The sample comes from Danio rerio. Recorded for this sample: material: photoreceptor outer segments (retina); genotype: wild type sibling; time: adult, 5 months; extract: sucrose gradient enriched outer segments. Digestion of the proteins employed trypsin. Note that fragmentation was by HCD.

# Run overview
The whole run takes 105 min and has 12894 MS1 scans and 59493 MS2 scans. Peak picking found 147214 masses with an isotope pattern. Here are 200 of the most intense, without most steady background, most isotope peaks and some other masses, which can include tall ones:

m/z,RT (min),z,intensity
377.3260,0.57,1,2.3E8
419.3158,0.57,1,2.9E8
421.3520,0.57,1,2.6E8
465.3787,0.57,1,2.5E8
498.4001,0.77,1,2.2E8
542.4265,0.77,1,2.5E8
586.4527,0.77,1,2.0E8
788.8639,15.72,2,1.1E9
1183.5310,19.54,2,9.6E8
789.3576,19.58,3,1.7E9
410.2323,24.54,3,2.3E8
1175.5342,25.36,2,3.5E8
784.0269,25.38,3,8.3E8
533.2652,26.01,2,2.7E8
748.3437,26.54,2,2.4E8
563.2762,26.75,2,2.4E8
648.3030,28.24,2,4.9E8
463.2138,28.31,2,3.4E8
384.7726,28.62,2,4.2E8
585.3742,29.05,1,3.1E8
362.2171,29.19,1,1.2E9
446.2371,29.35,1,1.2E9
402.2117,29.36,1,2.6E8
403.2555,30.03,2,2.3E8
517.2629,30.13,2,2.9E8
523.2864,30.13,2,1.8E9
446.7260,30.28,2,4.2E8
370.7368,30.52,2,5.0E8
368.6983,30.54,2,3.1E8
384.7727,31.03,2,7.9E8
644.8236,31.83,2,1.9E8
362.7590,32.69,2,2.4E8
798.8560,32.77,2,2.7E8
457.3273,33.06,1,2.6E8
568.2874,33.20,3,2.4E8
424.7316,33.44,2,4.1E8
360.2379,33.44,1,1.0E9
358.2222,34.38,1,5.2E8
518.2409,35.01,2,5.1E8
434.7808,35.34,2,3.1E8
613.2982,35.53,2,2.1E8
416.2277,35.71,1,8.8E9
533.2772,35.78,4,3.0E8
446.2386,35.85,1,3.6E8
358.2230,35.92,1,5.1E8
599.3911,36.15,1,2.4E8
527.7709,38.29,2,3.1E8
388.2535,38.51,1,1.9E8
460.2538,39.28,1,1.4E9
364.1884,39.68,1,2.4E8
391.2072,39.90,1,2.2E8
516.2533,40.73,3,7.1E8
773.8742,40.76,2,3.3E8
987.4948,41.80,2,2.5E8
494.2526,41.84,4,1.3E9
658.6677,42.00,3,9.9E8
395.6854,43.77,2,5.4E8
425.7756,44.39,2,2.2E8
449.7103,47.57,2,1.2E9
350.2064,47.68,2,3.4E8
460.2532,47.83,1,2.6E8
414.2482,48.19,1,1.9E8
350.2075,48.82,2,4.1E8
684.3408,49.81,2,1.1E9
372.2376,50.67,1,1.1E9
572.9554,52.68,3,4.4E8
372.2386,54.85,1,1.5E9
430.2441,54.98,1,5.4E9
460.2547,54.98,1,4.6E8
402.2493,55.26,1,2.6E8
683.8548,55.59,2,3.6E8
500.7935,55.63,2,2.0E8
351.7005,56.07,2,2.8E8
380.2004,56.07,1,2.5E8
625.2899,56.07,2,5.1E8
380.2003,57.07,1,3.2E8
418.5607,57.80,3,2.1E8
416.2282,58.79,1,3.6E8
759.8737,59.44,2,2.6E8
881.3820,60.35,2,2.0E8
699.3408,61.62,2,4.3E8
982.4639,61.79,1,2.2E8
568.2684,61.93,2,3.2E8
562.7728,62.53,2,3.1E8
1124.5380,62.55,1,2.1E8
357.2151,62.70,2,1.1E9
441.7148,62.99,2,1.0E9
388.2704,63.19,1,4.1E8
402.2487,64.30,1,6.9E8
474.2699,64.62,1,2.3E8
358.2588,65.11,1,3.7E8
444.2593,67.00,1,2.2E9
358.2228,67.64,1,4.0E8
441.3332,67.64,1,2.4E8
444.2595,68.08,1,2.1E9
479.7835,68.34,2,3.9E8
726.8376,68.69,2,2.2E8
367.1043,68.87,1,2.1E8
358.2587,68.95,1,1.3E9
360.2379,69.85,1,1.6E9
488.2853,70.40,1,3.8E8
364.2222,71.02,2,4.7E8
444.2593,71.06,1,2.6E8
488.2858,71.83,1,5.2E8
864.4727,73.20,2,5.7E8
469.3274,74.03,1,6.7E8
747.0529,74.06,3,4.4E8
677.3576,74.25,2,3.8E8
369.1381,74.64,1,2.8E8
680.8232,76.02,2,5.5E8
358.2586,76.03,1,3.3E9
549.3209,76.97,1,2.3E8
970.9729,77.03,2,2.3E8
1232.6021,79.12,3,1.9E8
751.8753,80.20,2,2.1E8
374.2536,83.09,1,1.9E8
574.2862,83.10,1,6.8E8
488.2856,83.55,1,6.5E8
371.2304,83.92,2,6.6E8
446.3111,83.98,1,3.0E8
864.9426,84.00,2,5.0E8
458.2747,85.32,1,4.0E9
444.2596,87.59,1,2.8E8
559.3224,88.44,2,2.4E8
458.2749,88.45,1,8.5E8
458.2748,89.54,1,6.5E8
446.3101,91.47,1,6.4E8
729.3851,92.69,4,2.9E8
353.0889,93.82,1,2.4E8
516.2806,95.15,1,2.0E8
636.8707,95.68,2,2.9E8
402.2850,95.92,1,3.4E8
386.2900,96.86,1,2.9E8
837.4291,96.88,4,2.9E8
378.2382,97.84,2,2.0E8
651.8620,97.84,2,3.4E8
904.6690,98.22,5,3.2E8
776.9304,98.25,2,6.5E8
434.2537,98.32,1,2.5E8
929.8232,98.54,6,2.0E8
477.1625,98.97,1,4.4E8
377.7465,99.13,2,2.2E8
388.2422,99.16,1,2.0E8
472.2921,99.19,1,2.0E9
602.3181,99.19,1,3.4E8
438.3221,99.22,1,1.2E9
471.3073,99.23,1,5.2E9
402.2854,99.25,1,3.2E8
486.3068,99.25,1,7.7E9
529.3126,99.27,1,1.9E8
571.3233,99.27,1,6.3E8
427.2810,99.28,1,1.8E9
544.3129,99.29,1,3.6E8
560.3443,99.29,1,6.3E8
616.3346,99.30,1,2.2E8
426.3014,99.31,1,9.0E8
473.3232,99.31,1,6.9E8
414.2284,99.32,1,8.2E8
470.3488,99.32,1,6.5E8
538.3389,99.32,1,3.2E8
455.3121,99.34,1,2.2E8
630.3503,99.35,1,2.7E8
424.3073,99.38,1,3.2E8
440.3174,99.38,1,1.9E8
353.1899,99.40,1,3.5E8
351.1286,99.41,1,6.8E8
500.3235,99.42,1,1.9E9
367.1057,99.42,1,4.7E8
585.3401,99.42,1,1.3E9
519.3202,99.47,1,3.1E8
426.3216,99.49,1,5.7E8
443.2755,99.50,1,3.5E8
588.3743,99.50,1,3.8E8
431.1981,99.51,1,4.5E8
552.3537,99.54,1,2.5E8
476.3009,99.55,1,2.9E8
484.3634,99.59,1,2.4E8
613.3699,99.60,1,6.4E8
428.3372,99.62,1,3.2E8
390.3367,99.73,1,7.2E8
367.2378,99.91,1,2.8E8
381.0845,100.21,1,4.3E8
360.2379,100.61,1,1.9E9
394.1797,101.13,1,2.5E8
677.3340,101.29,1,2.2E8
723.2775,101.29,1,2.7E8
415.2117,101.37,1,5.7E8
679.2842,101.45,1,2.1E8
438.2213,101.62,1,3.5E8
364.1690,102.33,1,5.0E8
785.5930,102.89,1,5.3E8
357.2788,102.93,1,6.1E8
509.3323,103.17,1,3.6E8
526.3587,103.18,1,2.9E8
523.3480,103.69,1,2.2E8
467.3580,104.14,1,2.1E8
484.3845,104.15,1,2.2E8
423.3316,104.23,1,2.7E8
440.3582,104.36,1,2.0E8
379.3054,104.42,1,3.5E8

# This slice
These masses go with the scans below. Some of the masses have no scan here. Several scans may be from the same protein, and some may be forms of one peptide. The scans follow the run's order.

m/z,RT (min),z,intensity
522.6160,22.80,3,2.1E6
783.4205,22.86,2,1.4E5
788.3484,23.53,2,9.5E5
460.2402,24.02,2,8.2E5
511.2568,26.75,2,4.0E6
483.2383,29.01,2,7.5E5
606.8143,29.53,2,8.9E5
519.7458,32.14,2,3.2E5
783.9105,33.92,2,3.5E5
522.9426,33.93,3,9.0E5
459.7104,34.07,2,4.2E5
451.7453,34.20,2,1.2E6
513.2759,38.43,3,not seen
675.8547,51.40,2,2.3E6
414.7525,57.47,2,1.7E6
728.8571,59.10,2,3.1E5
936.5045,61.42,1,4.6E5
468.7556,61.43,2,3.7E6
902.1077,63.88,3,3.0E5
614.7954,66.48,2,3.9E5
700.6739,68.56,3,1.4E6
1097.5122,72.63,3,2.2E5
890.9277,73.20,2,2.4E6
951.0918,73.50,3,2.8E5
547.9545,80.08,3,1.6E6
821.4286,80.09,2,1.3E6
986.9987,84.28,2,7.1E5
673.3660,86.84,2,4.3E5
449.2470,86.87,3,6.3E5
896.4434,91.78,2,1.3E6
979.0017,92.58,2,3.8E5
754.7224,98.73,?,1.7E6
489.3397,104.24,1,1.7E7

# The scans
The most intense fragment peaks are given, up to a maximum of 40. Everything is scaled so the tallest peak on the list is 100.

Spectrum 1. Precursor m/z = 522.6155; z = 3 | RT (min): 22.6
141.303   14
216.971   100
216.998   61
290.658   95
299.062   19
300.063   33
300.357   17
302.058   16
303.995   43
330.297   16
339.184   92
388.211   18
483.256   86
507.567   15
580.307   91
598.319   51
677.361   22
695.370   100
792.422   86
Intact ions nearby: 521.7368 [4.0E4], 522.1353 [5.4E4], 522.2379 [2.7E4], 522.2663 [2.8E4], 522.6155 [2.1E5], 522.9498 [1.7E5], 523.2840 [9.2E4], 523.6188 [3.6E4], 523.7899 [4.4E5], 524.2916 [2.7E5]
Peptide call: KPGEAPPPPPPPEQK (confidence 90%)
Labelled peaks:
141.303   14 <?>
216.971   100 <?>
216.998   61 <?>
290.658   95 <b6++>
299.062   19 <?>
300.063   33 <?>
300.357   17 <?>
302.058   16 <?>
303.995   43 <?>
330.297   16 <?>
339.184   92 <b7++>
388.211   18 <?>
483.256   86 <b5+>
507.567   15 <?>
580.307   91 <b6+>
598.319   51 <y5+>
677.361   22 <b7+>
695.370   100 <y6+>
792.422   86 <y7+>

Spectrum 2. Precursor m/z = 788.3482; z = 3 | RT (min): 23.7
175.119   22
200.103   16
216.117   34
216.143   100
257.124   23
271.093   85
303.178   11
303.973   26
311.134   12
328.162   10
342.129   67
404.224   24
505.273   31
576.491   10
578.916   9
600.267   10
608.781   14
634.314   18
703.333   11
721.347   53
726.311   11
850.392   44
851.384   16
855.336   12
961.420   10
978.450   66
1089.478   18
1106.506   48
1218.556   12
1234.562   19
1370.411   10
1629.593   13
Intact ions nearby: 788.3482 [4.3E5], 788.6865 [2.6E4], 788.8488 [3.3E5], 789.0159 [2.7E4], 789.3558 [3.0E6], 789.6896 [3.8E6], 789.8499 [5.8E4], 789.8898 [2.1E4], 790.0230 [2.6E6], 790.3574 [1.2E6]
Peptide call: none found

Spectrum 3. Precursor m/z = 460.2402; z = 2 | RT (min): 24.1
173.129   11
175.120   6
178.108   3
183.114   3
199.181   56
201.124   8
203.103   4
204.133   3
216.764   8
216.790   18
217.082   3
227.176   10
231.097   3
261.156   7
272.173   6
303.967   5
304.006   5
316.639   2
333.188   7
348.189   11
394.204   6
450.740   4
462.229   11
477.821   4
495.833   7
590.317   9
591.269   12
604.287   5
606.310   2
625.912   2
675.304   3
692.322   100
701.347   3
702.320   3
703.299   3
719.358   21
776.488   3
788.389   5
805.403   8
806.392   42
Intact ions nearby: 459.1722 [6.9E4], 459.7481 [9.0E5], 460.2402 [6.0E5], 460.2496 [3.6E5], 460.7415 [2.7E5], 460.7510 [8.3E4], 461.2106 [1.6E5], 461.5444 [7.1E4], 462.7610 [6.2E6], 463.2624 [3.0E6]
Peptide call: LSEELSGGK (confidence 99%)
Labelled peaks:
173.129   11 <a2+>
175.120   6 <?>
178.108   3 <?>
183.114   3 <b2-H2O+>
199.181   56 <?>
201.124   8 <b2+>
203.103   4 <?>
204.133   3 <y2+>
216.764   8 <?>
216.790   18 <?>
217.082   3 <?>
227.176   10 <?>
231.097   3 <?>
261.156   7 <y3+>
272.173   6 <?>
303.967   5 <?>
304.006   5 <?>
316.639   2 <?>
333.188   7 <?>
348.189   11 <y4+>
394.204   6 <?>
450.740   4 <?>
462.229   11 <?>
477.821   4 <?>
495.833   7 <?>
590.317   9 <y6+>
591.269   12 <?>
604.287   5 <?>
606.310   2 <?>
625.912   2 <?>
675.304   3 <?>
692.322   100 <?>
701.347   3 <y7-H2O+>
702.320   3 <?>
703.299   3 <?>
719.358   21 <y7+>
776.488   3 <?>
788.389   5 <?>
805.403   8 <?>
806.392   42 <y8+>
Likely co-fragmented peptide: LITEEASR/2 at m/z 459.75, with y1+ (175.12), b2+ (227.18), y3+ (333.19), y4+ (462.23), y6+ (692.32), y7+ (805.40)

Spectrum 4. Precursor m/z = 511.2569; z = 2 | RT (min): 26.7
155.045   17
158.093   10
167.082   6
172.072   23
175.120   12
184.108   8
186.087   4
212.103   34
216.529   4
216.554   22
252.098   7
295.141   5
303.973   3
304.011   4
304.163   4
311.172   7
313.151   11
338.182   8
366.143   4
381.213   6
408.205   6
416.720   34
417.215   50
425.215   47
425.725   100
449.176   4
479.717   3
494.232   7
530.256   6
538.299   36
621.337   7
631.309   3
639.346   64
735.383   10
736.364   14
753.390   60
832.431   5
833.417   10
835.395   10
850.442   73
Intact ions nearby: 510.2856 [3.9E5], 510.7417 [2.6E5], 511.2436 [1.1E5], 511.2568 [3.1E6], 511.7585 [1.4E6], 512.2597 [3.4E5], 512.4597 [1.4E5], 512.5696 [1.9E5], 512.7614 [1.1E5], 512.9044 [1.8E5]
Peptide call: GNPNTLSYR (confidence 99%)
Labelled peaks:
155.045   17 <b2-NH3+>
158.093   10 <y1-NH3+>
167.082   6 <?>
172.072   23 <b2+>
175.120   12 <y1+>
184.108   8 <int NP-CO>
186.087   4 <?>
212.103   34 <int NP>
216.529   4 <?>
216.554   22 <?>
252.098   7 <b3-NH3+>
295.141   5 <int PNT-H2O>
303.973   3 <?>
304.011   4 <?>
304.163   4 <?>
311.172   7 <y5-H2O++>
313.151   11 <int PNT>
338.182   8 <y2+>
366.143   4 <b4-NH3+>
381.213   6 <?>
408.205   6 <?>
416.720   34 <y7-H2O++>
417.215   50 <y7-NH3++>
425.215   47 <y3+>
425.725   100 <y7++>
449.176   4 <?>
479.717   3 <?>
494.232   7 <?>
530.256   6 <?>
538.299   36 <y4+>
621.337   7 <y5-H2O+>
631.309   3 <?>
639.346   64 <y5+>
735.383   10 <y6-H2O+>
736.364   14 <y6-NH3+>
753.390   60 <y6+>
832.431   5 <y7-H2O+>
833.417   10 <y7-NH3+>
835.395   10 <?>
850.442   73 <y7+>

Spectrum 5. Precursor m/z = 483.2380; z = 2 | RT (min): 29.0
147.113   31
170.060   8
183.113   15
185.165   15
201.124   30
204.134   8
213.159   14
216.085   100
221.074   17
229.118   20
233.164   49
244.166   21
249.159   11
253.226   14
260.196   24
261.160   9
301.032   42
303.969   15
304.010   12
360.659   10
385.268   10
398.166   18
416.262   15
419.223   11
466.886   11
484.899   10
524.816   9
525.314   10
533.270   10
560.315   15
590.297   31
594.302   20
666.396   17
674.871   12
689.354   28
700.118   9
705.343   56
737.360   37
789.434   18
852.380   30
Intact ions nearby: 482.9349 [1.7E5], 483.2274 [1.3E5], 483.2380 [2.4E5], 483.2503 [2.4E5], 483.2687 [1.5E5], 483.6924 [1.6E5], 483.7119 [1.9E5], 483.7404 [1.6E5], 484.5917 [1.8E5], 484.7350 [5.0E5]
Peptide call: no confident match

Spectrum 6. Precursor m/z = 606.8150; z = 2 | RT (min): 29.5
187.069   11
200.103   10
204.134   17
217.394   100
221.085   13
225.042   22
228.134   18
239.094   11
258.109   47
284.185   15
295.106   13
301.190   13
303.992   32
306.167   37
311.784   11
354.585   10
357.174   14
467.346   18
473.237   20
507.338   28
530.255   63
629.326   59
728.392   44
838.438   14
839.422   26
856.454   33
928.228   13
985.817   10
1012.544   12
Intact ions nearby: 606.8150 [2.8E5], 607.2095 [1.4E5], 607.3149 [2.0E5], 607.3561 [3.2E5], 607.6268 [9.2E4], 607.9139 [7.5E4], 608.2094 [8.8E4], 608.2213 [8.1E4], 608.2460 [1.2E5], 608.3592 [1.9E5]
Peptide call: AGEVQVVGGPDGK (confidence 99%)
Labelled peaks:
187.069   11 <?>
200.103   10 <?>
204.134   17 <y2+>
217.394   100 <?>
221.085   13 <?>
225.042   22 <?>
228.134   18 <int VQ>
239.094   11 <?>
258.109   47 <b3+>
284.185   15 <?>
295.106   13 <?>
301.190   13 <?>
303.992   32 <?>
306.167   37 <?>
311.784   11 <?>
354.585   10 <?>
357.174   14 <b4+>
467.346   18 <?>
473.237   20 <y5+>
507.338   28 <?>
530.255   63 <y6+>
629.326   59 <y7+>
728.392   44 <y8+>
838.438   14 <y9-H2O+>
839.422   26 <y9-NH3+>
856.454   33 <y9+>
928.228   13 <?>
985.817   10 <?>
1012.544   12 <?>

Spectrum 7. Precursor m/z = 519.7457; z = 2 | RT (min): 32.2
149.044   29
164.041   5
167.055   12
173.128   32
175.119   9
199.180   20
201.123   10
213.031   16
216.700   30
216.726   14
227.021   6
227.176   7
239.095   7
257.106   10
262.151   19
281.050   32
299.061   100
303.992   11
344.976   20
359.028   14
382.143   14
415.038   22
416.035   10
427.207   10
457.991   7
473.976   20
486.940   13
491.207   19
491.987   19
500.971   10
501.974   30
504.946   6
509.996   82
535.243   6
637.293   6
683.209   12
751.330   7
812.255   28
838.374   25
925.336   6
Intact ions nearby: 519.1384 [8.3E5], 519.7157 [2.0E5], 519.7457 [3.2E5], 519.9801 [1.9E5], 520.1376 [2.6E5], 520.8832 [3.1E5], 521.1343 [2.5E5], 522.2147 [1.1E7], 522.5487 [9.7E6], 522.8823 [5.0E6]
Peptide call: SLSNEDFAR (confidence 90%)
Labelled peaks:
149.044   29 <?>
164.041   5 <?>
167.055   12 <?>
173.128   32 <a2+>
175.119   9 <y1+>
199.180   20 <?>
201.123   10 <b2+>
213.031   16 <?>
216.700   30 <?>
216.726   14 <?>
227.021   6 <?>
227.176   7 <?>
239.095   7 <?>
257.106   10 <?>
262.151   19 <?>
281.050   32 <?>
299.061   100 <?>
303.992   11 <?>
344.976   20 <?>
359.028   14 <?>
382.143   14 <?>
415.038   22 <?>
416.035   10 <?>
427.207   10 <?>
457.991   7 <?>
473.976   20 <?>
486.940   13 <?>
491.207   19 <?>
491.987   19 <?>
500.971   10 <?>
501.974   30 <?>
504.946   6 <?>
509.996   82 <?>
535.243   6 <?>
637.293   6 <y5+>
683.209   12 <?>
751.330   7 <y6+>
812.255   28 <?>
838.374   25 <y7+>
925.336   6 <?>

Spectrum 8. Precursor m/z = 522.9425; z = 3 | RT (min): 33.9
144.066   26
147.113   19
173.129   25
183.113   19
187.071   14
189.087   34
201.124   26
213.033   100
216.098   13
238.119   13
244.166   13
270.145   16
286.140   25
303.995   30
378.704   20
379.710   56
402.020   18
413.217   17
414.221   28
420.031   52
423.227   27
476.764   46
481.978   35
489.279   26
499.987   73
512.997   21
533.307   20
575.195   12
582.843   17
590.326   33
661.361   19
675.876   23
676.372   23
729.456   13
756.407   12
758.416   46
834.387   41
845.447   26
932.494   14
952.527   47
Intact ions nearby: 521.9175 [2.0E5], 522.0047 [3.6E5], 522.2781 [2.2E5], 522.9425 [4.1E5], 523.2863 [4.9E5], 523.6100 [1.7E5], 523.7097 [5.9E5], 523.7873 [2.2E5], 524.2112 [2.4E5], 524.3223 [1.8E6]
Peptide call: DTGEVIPQRPETPK (confidence 90%)
Labelled peaks:
144.066   26 <?>
147.113   19 <y1+>
173.129   25 <?>
183.113   19 <?>
187.071   14 <?>
189.087   34 <a2+>
201.124   26 <?>
213.033   100 <?>
216.098   13 <?>
238.119   13 <?>
244.166   13 <y2+>
270.145   16 <?>
286.140   25 <?>
303.995   30 <?>
378.704   20 <?>
379.710   56 <?>
402.020   18 <?>
413.217   17 <?>
414.221   28 <?>
420.031   52 <?>
423.227   27 <?>
476.764   46 <y8++>
481.978   35 <?>
489.279   26 <?>
499.987   73 <?>
512.997   21 <?>
533.307   20 <y9++>
575.195   12 <?>
582.843   17 <y10++>
590.326   33 <?>
661.361   19 <?>
675.876   23 <y12++>
676.372   23 <y12++ 13C>
729.456   13 <?>
756.407   12 <?>
758.416   46 <?>
834.387   41 <?>
845.447   26 <?>
932.494   14 <?>
952.527   47 <y8+>

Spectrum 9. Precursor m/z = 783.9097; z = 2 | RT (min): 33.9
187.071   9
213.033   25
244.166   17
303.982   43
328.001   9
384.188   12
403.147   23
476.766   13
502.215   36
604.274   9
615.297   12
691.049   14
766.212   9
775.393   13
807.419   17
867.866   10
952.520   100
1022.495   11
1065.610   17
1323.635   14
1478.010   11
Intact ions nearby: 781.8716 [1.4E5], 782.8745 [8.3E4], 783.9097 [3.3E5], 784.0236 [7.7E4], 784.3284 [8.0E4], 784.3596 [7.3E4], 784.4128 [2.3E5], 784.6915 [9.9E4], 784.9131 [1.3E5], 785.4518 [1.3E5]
The same neutral mass as scan 8, in a different charge state and at about the same time. The peaks in common include scan 8's y2+, y8+ and y8++.
Peptide call: DTGEVIPQRPETPK (confidence 90%)
Labelled peaks:
187.071   9 <int GE>
213.033   25 <?>
244.166   17 <y2+>
303.982   43 <?>
328.001   9 <?>
384.188   12 <?>
403.147   23 <b4+>
476.766   13 <y8++>
502.215   36 <b5+>
604.274   9 <?>
615.297   12 <b6+>
691.049   14 <?>
766.212   9 <?>
775.393   13 <parent-NH3++>
807.419   17 <?>
867.866   10 <?>
952.520   100 <y8+>
1022.495   11 <?>
1065.610   17 <y9+>
1323.635   14 <b12+>
1478.010   11 <?>

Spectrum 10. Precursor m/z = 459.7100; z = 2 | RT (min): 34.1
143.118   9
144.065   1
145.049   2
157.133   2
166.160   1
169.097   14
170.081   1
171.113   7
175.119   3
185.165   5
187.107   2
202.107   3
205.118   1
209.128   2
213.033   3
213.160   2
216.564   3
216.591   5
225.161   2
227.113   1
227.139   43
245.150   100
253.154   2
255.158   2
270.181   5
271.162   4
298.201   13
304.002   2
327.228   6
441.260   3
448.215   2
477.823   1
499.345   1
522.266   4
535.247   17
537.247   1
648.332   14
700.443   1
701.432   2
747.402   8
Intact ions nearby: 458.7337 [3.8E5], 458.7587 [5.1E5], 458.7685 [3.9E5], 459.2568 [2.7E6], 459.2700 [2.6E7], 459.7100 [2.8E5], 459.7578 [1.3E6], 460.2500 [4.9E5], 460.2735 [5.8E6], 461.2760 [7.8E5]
Peptide call: no confident match

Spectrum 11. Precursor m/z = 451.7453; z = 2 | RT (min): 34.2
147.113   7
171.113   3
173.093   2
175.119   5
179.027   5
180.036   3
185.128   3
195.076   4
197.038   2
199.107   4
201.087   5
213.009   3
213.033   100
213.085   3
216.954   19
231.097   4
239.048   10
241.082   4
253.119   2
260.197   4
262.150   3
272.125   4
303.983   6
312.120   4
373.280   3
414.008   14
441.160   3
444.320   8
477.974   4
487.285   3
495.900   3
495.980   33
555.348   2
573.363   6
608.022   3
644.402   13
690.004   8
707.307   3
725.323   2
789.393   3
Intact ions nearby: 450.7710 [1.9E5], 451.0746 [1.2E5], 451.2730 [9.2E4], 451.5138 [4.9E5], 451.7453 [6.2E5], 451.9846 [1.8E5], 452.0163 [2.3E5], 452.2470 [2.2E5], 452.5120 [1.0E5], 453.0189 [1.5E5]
Peptide call: EEAEALIK (confidence 99%)
Labelled peaks:
147.113   7 <y1+>
171.113   3 <?>
173.093   2 <?>
175.119   5 <?>
179.027   5 <?>
180.036   3 <?>
185.128   3 <?>
195.076   4 <?>
197.038   2 <?>
199.107   4 <?>
201.087   5 <?>
213.009   3 <?>
213.033   100 <?>
213.085   3 <?>
216.954   19 <?>
231.097   4 <a2+>
239.048   10 <?>
241.082   4 <b2-H2O+>
253.119   2 <?>
260.197   4 <y2+>
262.150   3 <?>
272.125   4 <?>
303.983   6 <?>
312.120   4 <b3-H2O+>
373.280   3 <y3+>
414.008   14 <?>
441.160   3 <b4-H2O+>
444.320   8 <y4+>
477.974   4 <?>
487.285   3 <?>
495.900   3 <?>
495.980   33 <?>
555.348   2 <y5-H2O+>
573.363   6 <y5+>
608.022   3 <?>
644.402   13 <y6+>
690.004   8 <?>
707.307   3 <?>
725.323   2 <?>
789.393   3 <?>

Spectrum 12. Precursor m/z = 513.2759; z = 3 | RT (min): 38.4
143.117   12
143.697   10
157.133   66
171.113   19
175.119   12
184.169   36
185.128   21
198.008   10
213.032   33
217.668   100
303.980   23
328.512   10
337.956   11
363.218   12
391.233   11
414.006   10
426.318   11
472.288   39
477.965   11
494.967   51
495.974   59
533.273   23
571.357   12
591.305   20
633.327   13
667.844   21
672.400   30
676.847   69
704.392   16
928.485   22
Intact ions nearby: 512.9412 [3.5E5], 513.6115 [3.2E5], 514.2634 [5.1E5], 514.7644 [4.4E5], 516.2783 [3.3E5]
Peptide call: ALSSIHSHLSSLER isolated at M+1 (confidence 99%)
Labelled peaks:
143.117   12 <?>
143.697   10 <?>
157.133   66 <a2+>
171.113   19 <?>
175.119   12 <y1+>
184.169   36 <?>
185.128   21 <b2+>
198.008   10 <?>
213.032   33 <?>
217.668   100 <?>
303.980   23 <?>
328.512   10 <?>
337.956   11 <?>
363.218   12 <?>
391.233   11 <?>
414.006   10 <?>
426.318   11 <?>
472.288   39 <?>
477.965   11 <?>
494.967   51 <?>
495.974   59 <?>
533.273   23 <y9++>
571.357   12 <?>
591.305   20 <y5+>
633.327   13 <y11++>
667.844   21 <y12-H2O++>
672.400   30 <?>
676.847   69 <y12++>
704.392   16 <y6+>
928.485   22 <y8+>

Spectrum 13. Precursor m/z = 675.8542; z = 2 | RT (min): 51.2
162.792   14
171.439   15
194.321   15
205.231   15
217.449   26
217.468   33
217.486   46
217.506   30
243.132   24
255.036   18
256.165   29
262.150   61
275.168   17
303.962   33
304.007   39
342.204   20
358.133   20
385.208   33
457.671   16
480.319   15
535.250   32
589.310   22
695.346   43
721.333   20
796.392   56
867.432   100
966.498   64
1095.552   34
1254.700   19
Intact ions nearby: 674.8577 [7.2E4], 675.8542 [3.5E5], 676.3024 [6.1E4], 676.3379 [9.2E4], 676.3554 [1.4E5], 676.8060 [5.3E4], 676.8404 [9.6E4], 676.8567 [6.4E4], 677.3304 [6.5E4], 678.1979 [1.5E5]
Peptide call: AALEVATGQTFSR (confidence 99%)
Labelled peaks:
162.792   14 <?>
171.439   15 <?>
194.321   15 <?>
205.231   15 <?>
217.449   26 <?>
217.468   33 <?>
217.486   46 <?>
217.506   30 <?>
243.132   24 <int LE>
255.036   18 <?>
256.165   29 <b3+>
262.150   61 <y2+>
275.168   17 <?>
303.962   33 <?>
304.007   39 <?>
342.204   20 <int LEV>
358.133   20 <?>
385.208   33 <b4+>
457.671   16 <?>
480.319   15 <?>
535.250   32 <?>
589.310   22 <?>
695.346   43 <y6+>
721.333   20 <?>
796.392   56 <y7+>
867.432   100 <y8+>
966.498   64 <y9+>
1095.552   34 <y10+>
1254.700   19 <?>

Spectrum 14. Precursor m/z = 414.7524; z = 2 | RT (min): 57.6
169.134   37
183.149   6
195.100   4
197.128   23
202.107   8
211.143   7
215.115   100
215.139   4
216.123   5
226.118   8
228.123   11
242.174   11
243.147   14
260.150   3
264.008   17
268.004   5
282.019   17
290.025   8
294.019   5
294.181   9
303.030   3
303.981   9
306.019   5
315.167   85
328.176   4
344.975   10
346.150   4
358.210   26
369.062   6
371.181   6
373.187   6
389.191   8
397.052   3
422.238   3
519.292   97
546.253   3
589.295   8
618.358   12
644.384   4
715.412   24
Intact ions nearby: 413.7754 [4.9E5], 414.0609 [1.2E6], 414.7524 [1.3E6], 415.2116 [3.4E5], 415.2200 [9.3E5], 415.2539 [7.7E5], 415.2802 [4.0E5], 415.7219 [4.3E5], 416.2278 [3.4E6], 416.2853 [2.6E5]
Peptide call: IPVPQFK (confidence 99%)
Labelled peaks:
169.134   37 <?>
183.149   6 <a2+>
195.100   4 <?>
197.128   23 <?>
202.107   8 <?>
211.143   7 <b2+>
215.115   100 <?>
215.139   4 <?>
216.123   5 <?>
226.118   8 <?>
228.123   11 <?>
242.174   11 <?>
243.147   14 <?>
260.150   3 <y4++>
264.008   17 <?>
268.004   5 <?>
282.019   17 <?>
290.025   8 <?>
294.019   5 <?>
294.181   9 <y2+>
303.030   3 <?>
303.981   9 <?>
306.019   5 <?>
315.167   85 <?>
328.176   4 <?>
344.975   10 <?>
346.150   4 <?>
358.210   26 <y6++>
369.062   6 <?>
371.181   6 <?>
373.187   6 <int PQF>
389.191   8 <?>
397.052   3 <?>
422.238   3 <y3+>
519.292   97 <y4+>
546.253   3 <?>
589.295   8 <?>
618.358   12 <y5+>
644.384   4 <?>
715.412   24 <y6+>

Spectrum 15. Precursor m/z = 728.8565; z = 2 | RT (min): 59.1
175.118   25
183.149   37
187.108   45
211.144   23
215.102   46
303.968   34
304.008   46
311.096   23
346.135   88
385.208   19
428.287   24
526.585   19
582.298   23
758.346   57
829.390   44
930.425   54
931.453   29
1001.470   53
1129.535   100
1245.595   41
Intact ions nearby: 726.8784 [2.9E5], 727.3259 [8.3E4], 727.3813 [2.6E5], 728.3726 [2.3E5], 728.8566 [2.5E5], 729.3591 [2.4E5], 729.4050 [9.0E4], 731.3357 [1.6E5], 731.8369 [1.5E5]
Peptide call: DVIGAATAGEAYYR (confidence 99%)
Labelled peaks:
175.118   25 <y1+>
183.149   37 <?>
187.108   45 <a2+>
211.144   23 <?>
215.102   46 <b2+>
303.968   34 <?>
304.008   46 <?>
311.096   23 <?>
346.135   88 <?>
385.208   19 <b4+>
428.287   24 <?>
526.585   19 <?>
582.298   23 <?>
758.346   57 <y6+>
829.390   44 <y7+>
930.425   54 <y8+>
931.453   29 <?>
1001.470   53 <y9+>
1129.535   100 <y11+>
1245.595   41 <?>

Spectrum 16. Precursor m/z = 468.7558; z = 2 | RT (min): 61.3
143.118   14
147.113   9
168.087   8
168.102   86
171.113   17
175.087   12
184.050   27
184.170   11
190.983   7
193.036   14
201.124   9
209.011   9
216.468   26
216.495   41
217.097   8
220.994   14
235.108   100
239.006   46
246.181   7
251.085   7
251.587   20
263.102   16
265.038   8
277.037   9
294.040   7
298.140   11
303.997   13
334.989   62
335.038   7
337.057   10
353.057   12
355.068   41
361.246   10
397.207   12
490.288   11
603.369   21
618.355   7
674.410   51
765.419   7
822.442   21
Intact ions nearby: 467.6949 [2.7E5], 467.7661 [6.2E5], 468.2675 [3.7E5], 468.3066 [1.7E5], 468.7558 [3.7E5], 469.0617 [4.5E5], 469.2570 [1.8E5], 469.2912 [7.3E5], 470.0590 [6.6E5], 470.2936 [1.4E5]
Peptide call: DFAIETIK (confidence 99%)
Labelled peaks:
143.118   14 <?>
147.113   9 <y1+>
168.087   8 <?>
168.102   86 <?>
171.113   17 <?>
175.087   12 <?>
184.050   27 <?>
184.170   11 <?>
190.983   7 <?>
193.036   14 <?>
201.124   9 <?>
209.011   9 <?>
216.468   26 <?>
216.495   41 <?>
217.097   8 <?>
220.994   14 <?>
235.108   100 <a2+>
239.006   46 <?>
246.181   7 <?>
251.085   7 <?>
251.587   20 <?>
263.102   16 <b2+>
265.038   8 <?>
277.037   9 <?>
294.040   7 <?>
298.140   11 <?>
303.997   13 <?>
334.989   62 <?>
335.038   7 <?>
337.057   10 <?>
353.057   12 <?>
355.068   41 <?>
361.246   10 <y3+>
397.207   12 <?>
490.288   11 <y4+>
603.369   21 <y5+>
618.355   7 <?>
674.410   51 <y6+>
765.419   7 <?>
822.442   21 <?>

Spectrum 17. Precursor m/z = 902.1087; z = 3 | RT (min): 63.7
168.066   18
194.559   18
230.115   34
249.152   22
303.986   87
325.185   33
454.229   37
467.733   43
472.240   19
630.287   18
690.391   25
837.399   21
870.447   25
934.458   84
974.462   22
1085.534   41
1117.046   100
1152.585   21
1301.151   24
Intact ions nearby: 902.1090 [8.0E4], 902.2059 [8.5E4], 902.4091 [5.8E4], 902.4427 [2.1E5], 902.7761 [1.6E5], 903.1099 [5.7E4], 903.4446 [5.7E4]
Peptide call: GATLEPSTPISGMSSTGPVPPPSPM(+15.99)HR (confidence 60%); alternatively something else (confidence 40%)
Labelled peaks:
168.066   18 <?>
194.559   18 <?>
230.115   34 <b3+>
249.152   22 <?>
303.986   87 <?>
325.185   33 <b4-H2O+>
454.229   37 <b5-H2O+>
467.733   43 <y8++>
472.240   19 <b5+>
630.287   18 <?>
690.391   25 <?>
837.399   21 <y7+>
870.447   25 <?>
934.458   84 <y8+>
974.462   22 <y19++>
1085.534   41 <?>
1117.046   100 <y22++>
1152.585   21 <?>
1301.151   24 <?>

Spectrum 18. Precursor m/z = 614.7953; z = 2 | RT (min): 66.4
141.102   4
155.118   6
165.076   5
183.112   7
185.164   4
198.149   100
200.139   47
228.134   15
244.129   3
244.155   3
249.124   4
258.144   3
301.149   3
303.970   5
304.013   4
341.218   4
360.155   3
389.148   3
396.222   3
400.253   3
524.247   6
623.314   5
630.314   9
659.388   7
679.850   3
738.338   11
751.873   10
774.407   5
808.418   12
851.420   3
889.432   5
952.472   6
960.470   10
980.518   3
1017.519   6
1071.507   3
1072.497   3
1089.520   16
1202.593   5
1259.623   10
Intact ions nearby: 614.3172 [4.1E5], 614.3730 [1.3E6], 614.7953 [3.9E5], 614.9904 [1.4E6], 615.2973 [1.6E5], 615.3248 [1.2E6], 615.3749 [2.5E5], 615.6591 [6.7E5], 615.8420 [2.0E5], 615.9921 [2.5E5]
Peptide call: EFTIDVGYER (confidence 90%)
Labelled peaks:
141.102   4 <?>
155.118   6 <?>
165.076   5 <?>
183.112   7 <?>
185.164   4 <?>
198.149   100 <?>
200.139   47 <?>
228.134   15 <?>
244.129   3 <?>
244.155   3 <?>
249.124   4 <a2+>
258.144   3 <?>
301.149   3 <?>
303.970   5 <?>
304.013   4 <?>
341.218   4 <?>
360.155   3 <b3-H2O+>
389.148   3 <?>
396.222   3 <?>
400.253   3 <?>
524.247   6 <y4+>
623.314   5 <y5+>
630.314   9 <?>
659.388   7 <?>
679.850   3 <?>
738.338   11 <y6+>
751.873   10 <?>
774.407   5 <?>
808.418   12 <?>
851.420   3 <y7+>
889.432   5 <?>
952.472   6 <y8+>
960.470   10 <?>
980.518   3 <?>
1017.519   6 <?>
1071.507   3 <?>
1072.497   3 <?>
1089.520   16 <?>
1202.593   5 <?>
1259.623   10 <?>
Likely co-fragmented peptide: NILGSVGIEADDERLNK/3 at m/z 614.99, with b2+ (228.13), b3+ (341.22), y6+ (774.41), y7+ (889.43), y8+ (960.47), y9+ (1089.52), y10+ (1202.59), y11+ (1259.62)

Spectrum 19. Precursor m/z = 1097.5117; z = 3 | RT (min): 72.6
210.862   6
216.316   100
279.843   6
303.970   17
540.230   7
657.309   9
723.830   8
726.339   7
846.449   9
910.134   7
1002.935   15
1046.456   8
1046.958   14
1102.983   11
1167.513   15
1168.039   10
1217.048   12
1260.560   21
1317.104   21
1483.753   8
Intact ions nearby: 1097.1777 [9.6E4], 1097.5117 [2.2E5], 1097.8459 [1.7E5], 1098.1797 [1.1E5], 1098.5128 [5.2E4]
Peptide call: VEGEEILSVEISPAEGAEAEM(+15.99)EEPQKTEDK isolated at M+1 (confidence 60%); alternatively something else (confidence 40%)
Labelled peaks:
210.862   6 <?>
216.316   100 <?>
279.843   6 <?>
303.970   17 <?>
540.230   7 <?>
657.309   9 <b6+>
723.830   8 <?>
726.339   7 <?>
846.449   9 <?>
910.134   7 <?>
1002.935   15 <y18++>
1046.456   8 <y19++>
1046.958   14 <y19++ 13C>
1102.983   11 <y20++>
1167.513   15 <y21++>
1168.039   10 <?>
1217.048   12 <y22++>
1260.560   21 <y23++>
1317.104   21 <y24++>
1483.753   8 <?>

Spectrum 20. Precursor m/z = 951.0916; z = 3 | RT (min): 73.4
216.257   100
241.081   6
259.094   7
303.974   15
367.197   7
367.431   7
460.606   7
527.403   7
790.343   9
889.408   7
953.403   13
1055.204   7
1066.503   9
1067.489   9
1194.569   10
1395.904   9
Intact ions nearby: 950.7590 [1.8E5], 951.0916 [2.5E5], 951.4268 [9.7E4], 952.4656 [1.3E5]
Peptide call: EAEEKPVEEEEEEVQIYEFM(+15.99)GYK isolated at M+1 (confidence 60%); alternatively something else (confidence 40%)
Labelled peaks:
216.257   100 <?>
241.081   6 <?>
259.094   7 <?>
303.974   15 <?>
367.197   7 <y3+>
367.431   7 <?>
460.606   7 <?>
527.403   7 <?>
790.343   9 <y6+>
889.408   7 <y7-CH4SO+>
953.403   13 <y7+>
1055.204   7 <?>
1066.503   9 <y8+>
1067.489   9 <?>
1194.569   10 <y9+>
1395.904   9 <?>

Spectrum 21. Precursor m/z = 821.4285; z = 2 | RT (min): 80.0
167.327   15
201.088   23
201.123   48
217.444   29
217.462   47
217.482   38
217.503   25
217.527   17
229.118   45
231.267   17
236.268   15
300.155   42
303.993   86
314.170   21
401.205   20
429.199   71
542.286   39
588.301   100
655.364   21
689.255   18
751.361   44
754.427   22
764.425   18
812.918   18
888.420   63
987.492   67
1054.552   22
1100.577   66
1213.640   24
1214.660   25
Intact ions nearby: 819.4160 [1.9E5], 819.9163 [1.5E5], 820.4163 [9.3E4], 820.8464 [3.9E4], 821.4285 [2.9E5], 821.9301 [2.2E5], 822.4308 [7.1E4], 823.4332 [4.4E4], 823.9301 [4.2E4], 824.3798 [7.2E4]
Peptide call: DLAEILVHYPESQK (confidence 99%)
Labelled peaks:
167.327   15 <?>
201.088   23 <int AE>
201.123   48 <a2+>
217.444   29 <?>
217.462   47 <?>
217.482   38 <?>
217.503   25 <?>
217.527   17 <?>
229.118   45 <b2+>
231.267   17 <?>
236.268   15 <?>
300.155   42 <b3+>
303.993   86 <?>
314.170   21 <int LAE>
401.205   20 <a4+>
429.199   71 <b4+>
542.286   39 <b5+>
588.301   100 <y5+>
655.364   21 <b6+>
689.255   18 <?>
751.361   44 <y6+>
754.427   22 <b7+>
764.425   18 <?>
812.918   18 <parent-NH3++>
888.420   63 <y7+>
987.492   67 <y8+>
1054.552   22 <b9+>
1100.577   66 <y9+>
1213.640   24 <y10+>
1214.660   25 <?>

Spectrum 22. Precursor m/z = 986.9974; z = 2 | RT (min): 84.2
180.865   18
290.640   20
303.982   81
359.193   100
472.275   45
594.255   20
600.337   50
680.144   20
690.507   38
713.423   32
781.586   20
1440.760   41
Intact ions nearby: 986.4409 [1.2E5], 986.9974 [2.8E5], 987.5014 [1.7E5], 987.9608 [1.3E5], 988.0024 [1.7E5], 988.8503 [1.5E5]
Peptide call: SQGM(+15.99)LDEQELLIQLPDK (confidence 90%)
Labelled peaks:
180.865   18 <?>
290.640   20 <?>
303.982   81 <?>
359.193   100 <y3+>
472.275   45 <y4+>
594.255   20 <?>
600.337   50 <y5+>
680.144   20 <?>
690.507   38 <?>
713.423   32 <y6+>
781.586   20 <?>
1440.760   41 <y12+>

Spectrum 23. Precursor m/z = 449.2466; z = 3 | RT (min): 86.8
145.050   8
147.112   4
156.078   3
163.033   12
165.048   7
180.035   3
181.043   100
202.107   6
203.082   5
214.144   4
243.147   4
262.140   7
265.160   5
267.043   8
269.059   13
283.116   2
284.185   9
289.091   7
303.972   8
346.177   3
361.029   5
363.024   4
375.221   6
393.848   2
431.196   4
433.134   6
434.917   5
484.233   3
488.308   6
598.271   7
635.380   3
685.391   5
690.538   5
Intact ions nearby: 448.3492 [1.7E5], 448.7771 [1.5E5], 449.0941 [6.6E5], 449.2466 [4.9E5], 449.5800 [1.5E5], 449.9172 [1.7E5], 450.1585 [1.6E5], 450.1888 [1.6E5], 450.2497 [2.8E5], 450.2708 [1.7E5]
Peptide call: AHGFANLFILDK (confidence 90%)
Labelled peaks:
145.050   8 <?>
147.112   4 <y1+>
156.078   3 <?>
163.033   12 <?>
165.048   7 <?>
180.035   3 <?>
181.043   100 <?>
202.107   6 <?>
203.082   5 <?>
214.144   4 <?>
243.147   4 <?>
262.140   7 <y2+>
265.160   5 <?>
267.043   8 <?>
269.059   13 <?>
283.116   2 <?>
284.185   9 <?>
289.091   7 <?>
303.972   8 <?>
346.177   3 <?>
361.029   5 <?>
363.024   4 <?>
375.221   6 <y3+>
393.848   2 <?>
431.196   4 <?>
433.134   6 <?>
434.917   5 <?>
484.233   3 <b5+>
488.308   6 <y4+>
598.271   7 <b6+>
635.380   3 <y5+>
685.391   5 <?>
690.538   5 <?>

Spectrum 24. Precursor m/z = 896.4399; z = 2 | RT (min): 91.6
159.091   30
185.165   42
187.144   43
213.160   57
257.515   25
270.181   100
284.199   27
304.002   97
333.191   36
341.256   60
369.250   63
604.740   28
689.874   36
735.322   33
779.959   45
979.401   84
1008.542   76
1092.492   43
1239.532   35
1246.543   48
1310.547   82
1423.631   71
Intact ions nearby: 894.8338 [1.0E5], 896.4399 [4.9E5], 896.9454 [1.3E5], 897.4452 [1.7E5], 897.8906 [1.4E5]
Peptide call: VLGVLAM(+15.99)IDEGETDWK (confidence 90%)
Labelled peaks:
159.091   30 <immonium W>
185.165   42 <a2+>
187.144   43 <?>
213.160   57 <b2+>
257.515   25 <?>
270.181   100 <b3+>
284.199   27 <int VLA>
304.002   97 <?>
333.191   36 <y2+>
341.256   60 <a4+>
369.250   63 <b4+>
604.740   28 <?>
689.874   36 <?>
735.322   33 <y6+>
779.959   45 <?>
979.401   84 <y8+>
1008.542   76 <?>
1092.492   43 <y9+>
1239.532   35 <y10+>
1246.543   48 <?>
1310.547   82 <y11+>
1423.631   71 <y12+>

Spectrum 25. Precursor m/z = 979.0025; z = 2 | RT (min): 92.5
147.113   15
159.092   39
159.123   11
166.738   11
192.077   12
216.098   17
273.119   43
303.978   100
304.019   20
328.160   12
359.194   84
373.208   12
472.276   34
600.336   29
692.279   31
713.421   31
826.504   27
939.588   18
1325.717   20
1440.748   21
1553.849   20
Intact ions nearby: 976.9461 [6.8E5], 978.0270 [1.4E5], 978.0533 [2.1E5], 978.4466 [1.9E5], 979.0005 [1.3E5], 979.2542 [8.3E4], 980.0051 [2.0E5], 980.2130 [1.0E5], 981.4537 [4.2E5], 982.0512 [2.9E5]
Compared with scan 22, the neutral mass is about 15.99 Da lighter. Shared peaks include scan 22's y3+, y4+, y5+, y6+ and y12+.
Peptide call: SQGMLDEQELLIQLPDK (confidence 99%)
Labelled peaks:
147.113   15 <y1+>
159.092   39 <?>
159.123   11 <?>
166.738   11 <?>
192.077   12 <?>
216.098   17 <b2+>
273.119   43 <b3+>
303.978   100 <?>
304.019   20 <?>
328.160   12 <?>
359.194   84 <y3+>
373.208   12 <?>
472.276   34 <y4+>
600.336   29 <y5+>
692.279   31 <?>
713.421   31 <y6+>
826.504   27 <y7+>
939.588   18 <y8+>
1325.717   20 <?>
1440.748   21 <y12+>
1553.849   20 <y13+>

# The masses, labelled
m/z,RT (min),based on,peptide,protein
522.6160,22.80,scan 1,KPGEAPPPPPPPEQK,cngb1a
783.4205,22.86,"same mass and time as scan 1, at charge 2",KPGEAPPPPPPPEQK,cngb1a
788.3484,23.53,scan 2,no label,-
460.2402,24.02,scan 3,LSEELSGGK,actr3
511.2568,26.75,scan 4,GNPNTLSYR,ppa1b
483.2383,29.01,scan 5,no label,-
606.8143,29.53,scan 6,AGEVQVVGGPDGK,cngb1a
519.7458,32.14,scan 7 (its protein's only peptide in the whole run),SLSNEDFAR,sart3 (rests on one peptide)
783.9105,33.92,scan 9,DTGEVIPQRPETPK,cngb1a
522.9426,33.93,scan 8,DTGEVIPQRPETPK,cngb1a
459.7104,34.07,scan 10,no label,-
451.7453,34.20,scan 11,EEAEALIK,hnrnpul1l
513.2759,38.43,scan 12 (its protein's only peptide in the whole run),ALSSIHSHLSSLER isolated at M+1,ttyh1 (rests on one peptide)
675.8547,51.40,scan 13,AALEVATGQTFSR,cngb1a
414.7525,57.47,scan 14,IPVPQFK,cngb1a
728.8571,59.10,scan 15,DVIGAATAGEAYYR,cngb1a
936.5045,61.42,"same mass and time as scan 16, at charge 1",DFAIETIK,ppa1b
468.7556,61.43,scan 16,DFAIETIK,ppa1b
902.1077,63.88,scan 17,GATLEPSTPISGMSSTGPVPPPSPM(+15.99)HR (uncertain),"cngb1a, if the peptide is right"
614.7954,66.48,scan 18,EFTIDVGYER,actr3
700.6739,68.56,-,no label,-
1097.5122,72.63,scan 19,VEGEEILSVEISPAEGAEAEM(+15.99)EEPQKTEDK isolated at M+1 (uncertain),"cngb1a, if the peptide is right"
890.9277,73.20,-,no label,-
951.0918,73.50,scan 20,EAEEKPVEEEEEEVQIYEFM(+15.99)GYK isolated at M+1 (uncertain),"cngb1a, if the peptide is right"
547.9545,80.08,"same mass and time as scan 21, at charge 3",DLAEILVHYPESQK,cngb1a
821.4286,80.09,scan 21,DLAEILVHYPESQK,cngb1a
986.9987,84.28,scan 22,SQGM(+15.99)LDEQELLIQLPDK,cngb1a
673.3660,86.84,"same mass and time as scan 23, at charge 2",AHGFANLFILDK,cngb1a
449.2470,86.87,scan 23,AHGFANLFILDK,cngb1a
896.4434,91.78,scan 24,VLGVLAM(+15.99)IDEGETDWK,ppa1b
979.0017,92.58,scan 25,SQGMLDEQELLIQLPDK,cngb1a
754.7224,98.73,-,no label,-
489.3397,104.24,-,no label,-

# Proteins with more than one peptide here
- Scans 1, 6, 8, 9, 13, 14, 15, 21, 22, 23 and 25: 9 peptides of Uncharacterized protein cngb1a isoform X2 (cngb1a, A0AB32TCB0). These scans cover residues 662-676, 701-707, 960-973, 1006-1022, 1083-1095, 1127-1138, 1140-1153, 1178-1191 and 1195-1207 of its 1301 residues. Scans 17, 19 and 20 may belong here too.
- Scans 3 and 18: 2 peptides of Actin-related protein 3 (actr3, Q6PUQ3). These scans cover residues 266-275 and 349-357 of its 418 residues.
- Scans 4, 16 and 24: 3 peptides of inorganic diphosphatase (ppa1b, Q568N9). These scans cover residues 9-17, 141-156 and 215-222 of its 291 residues.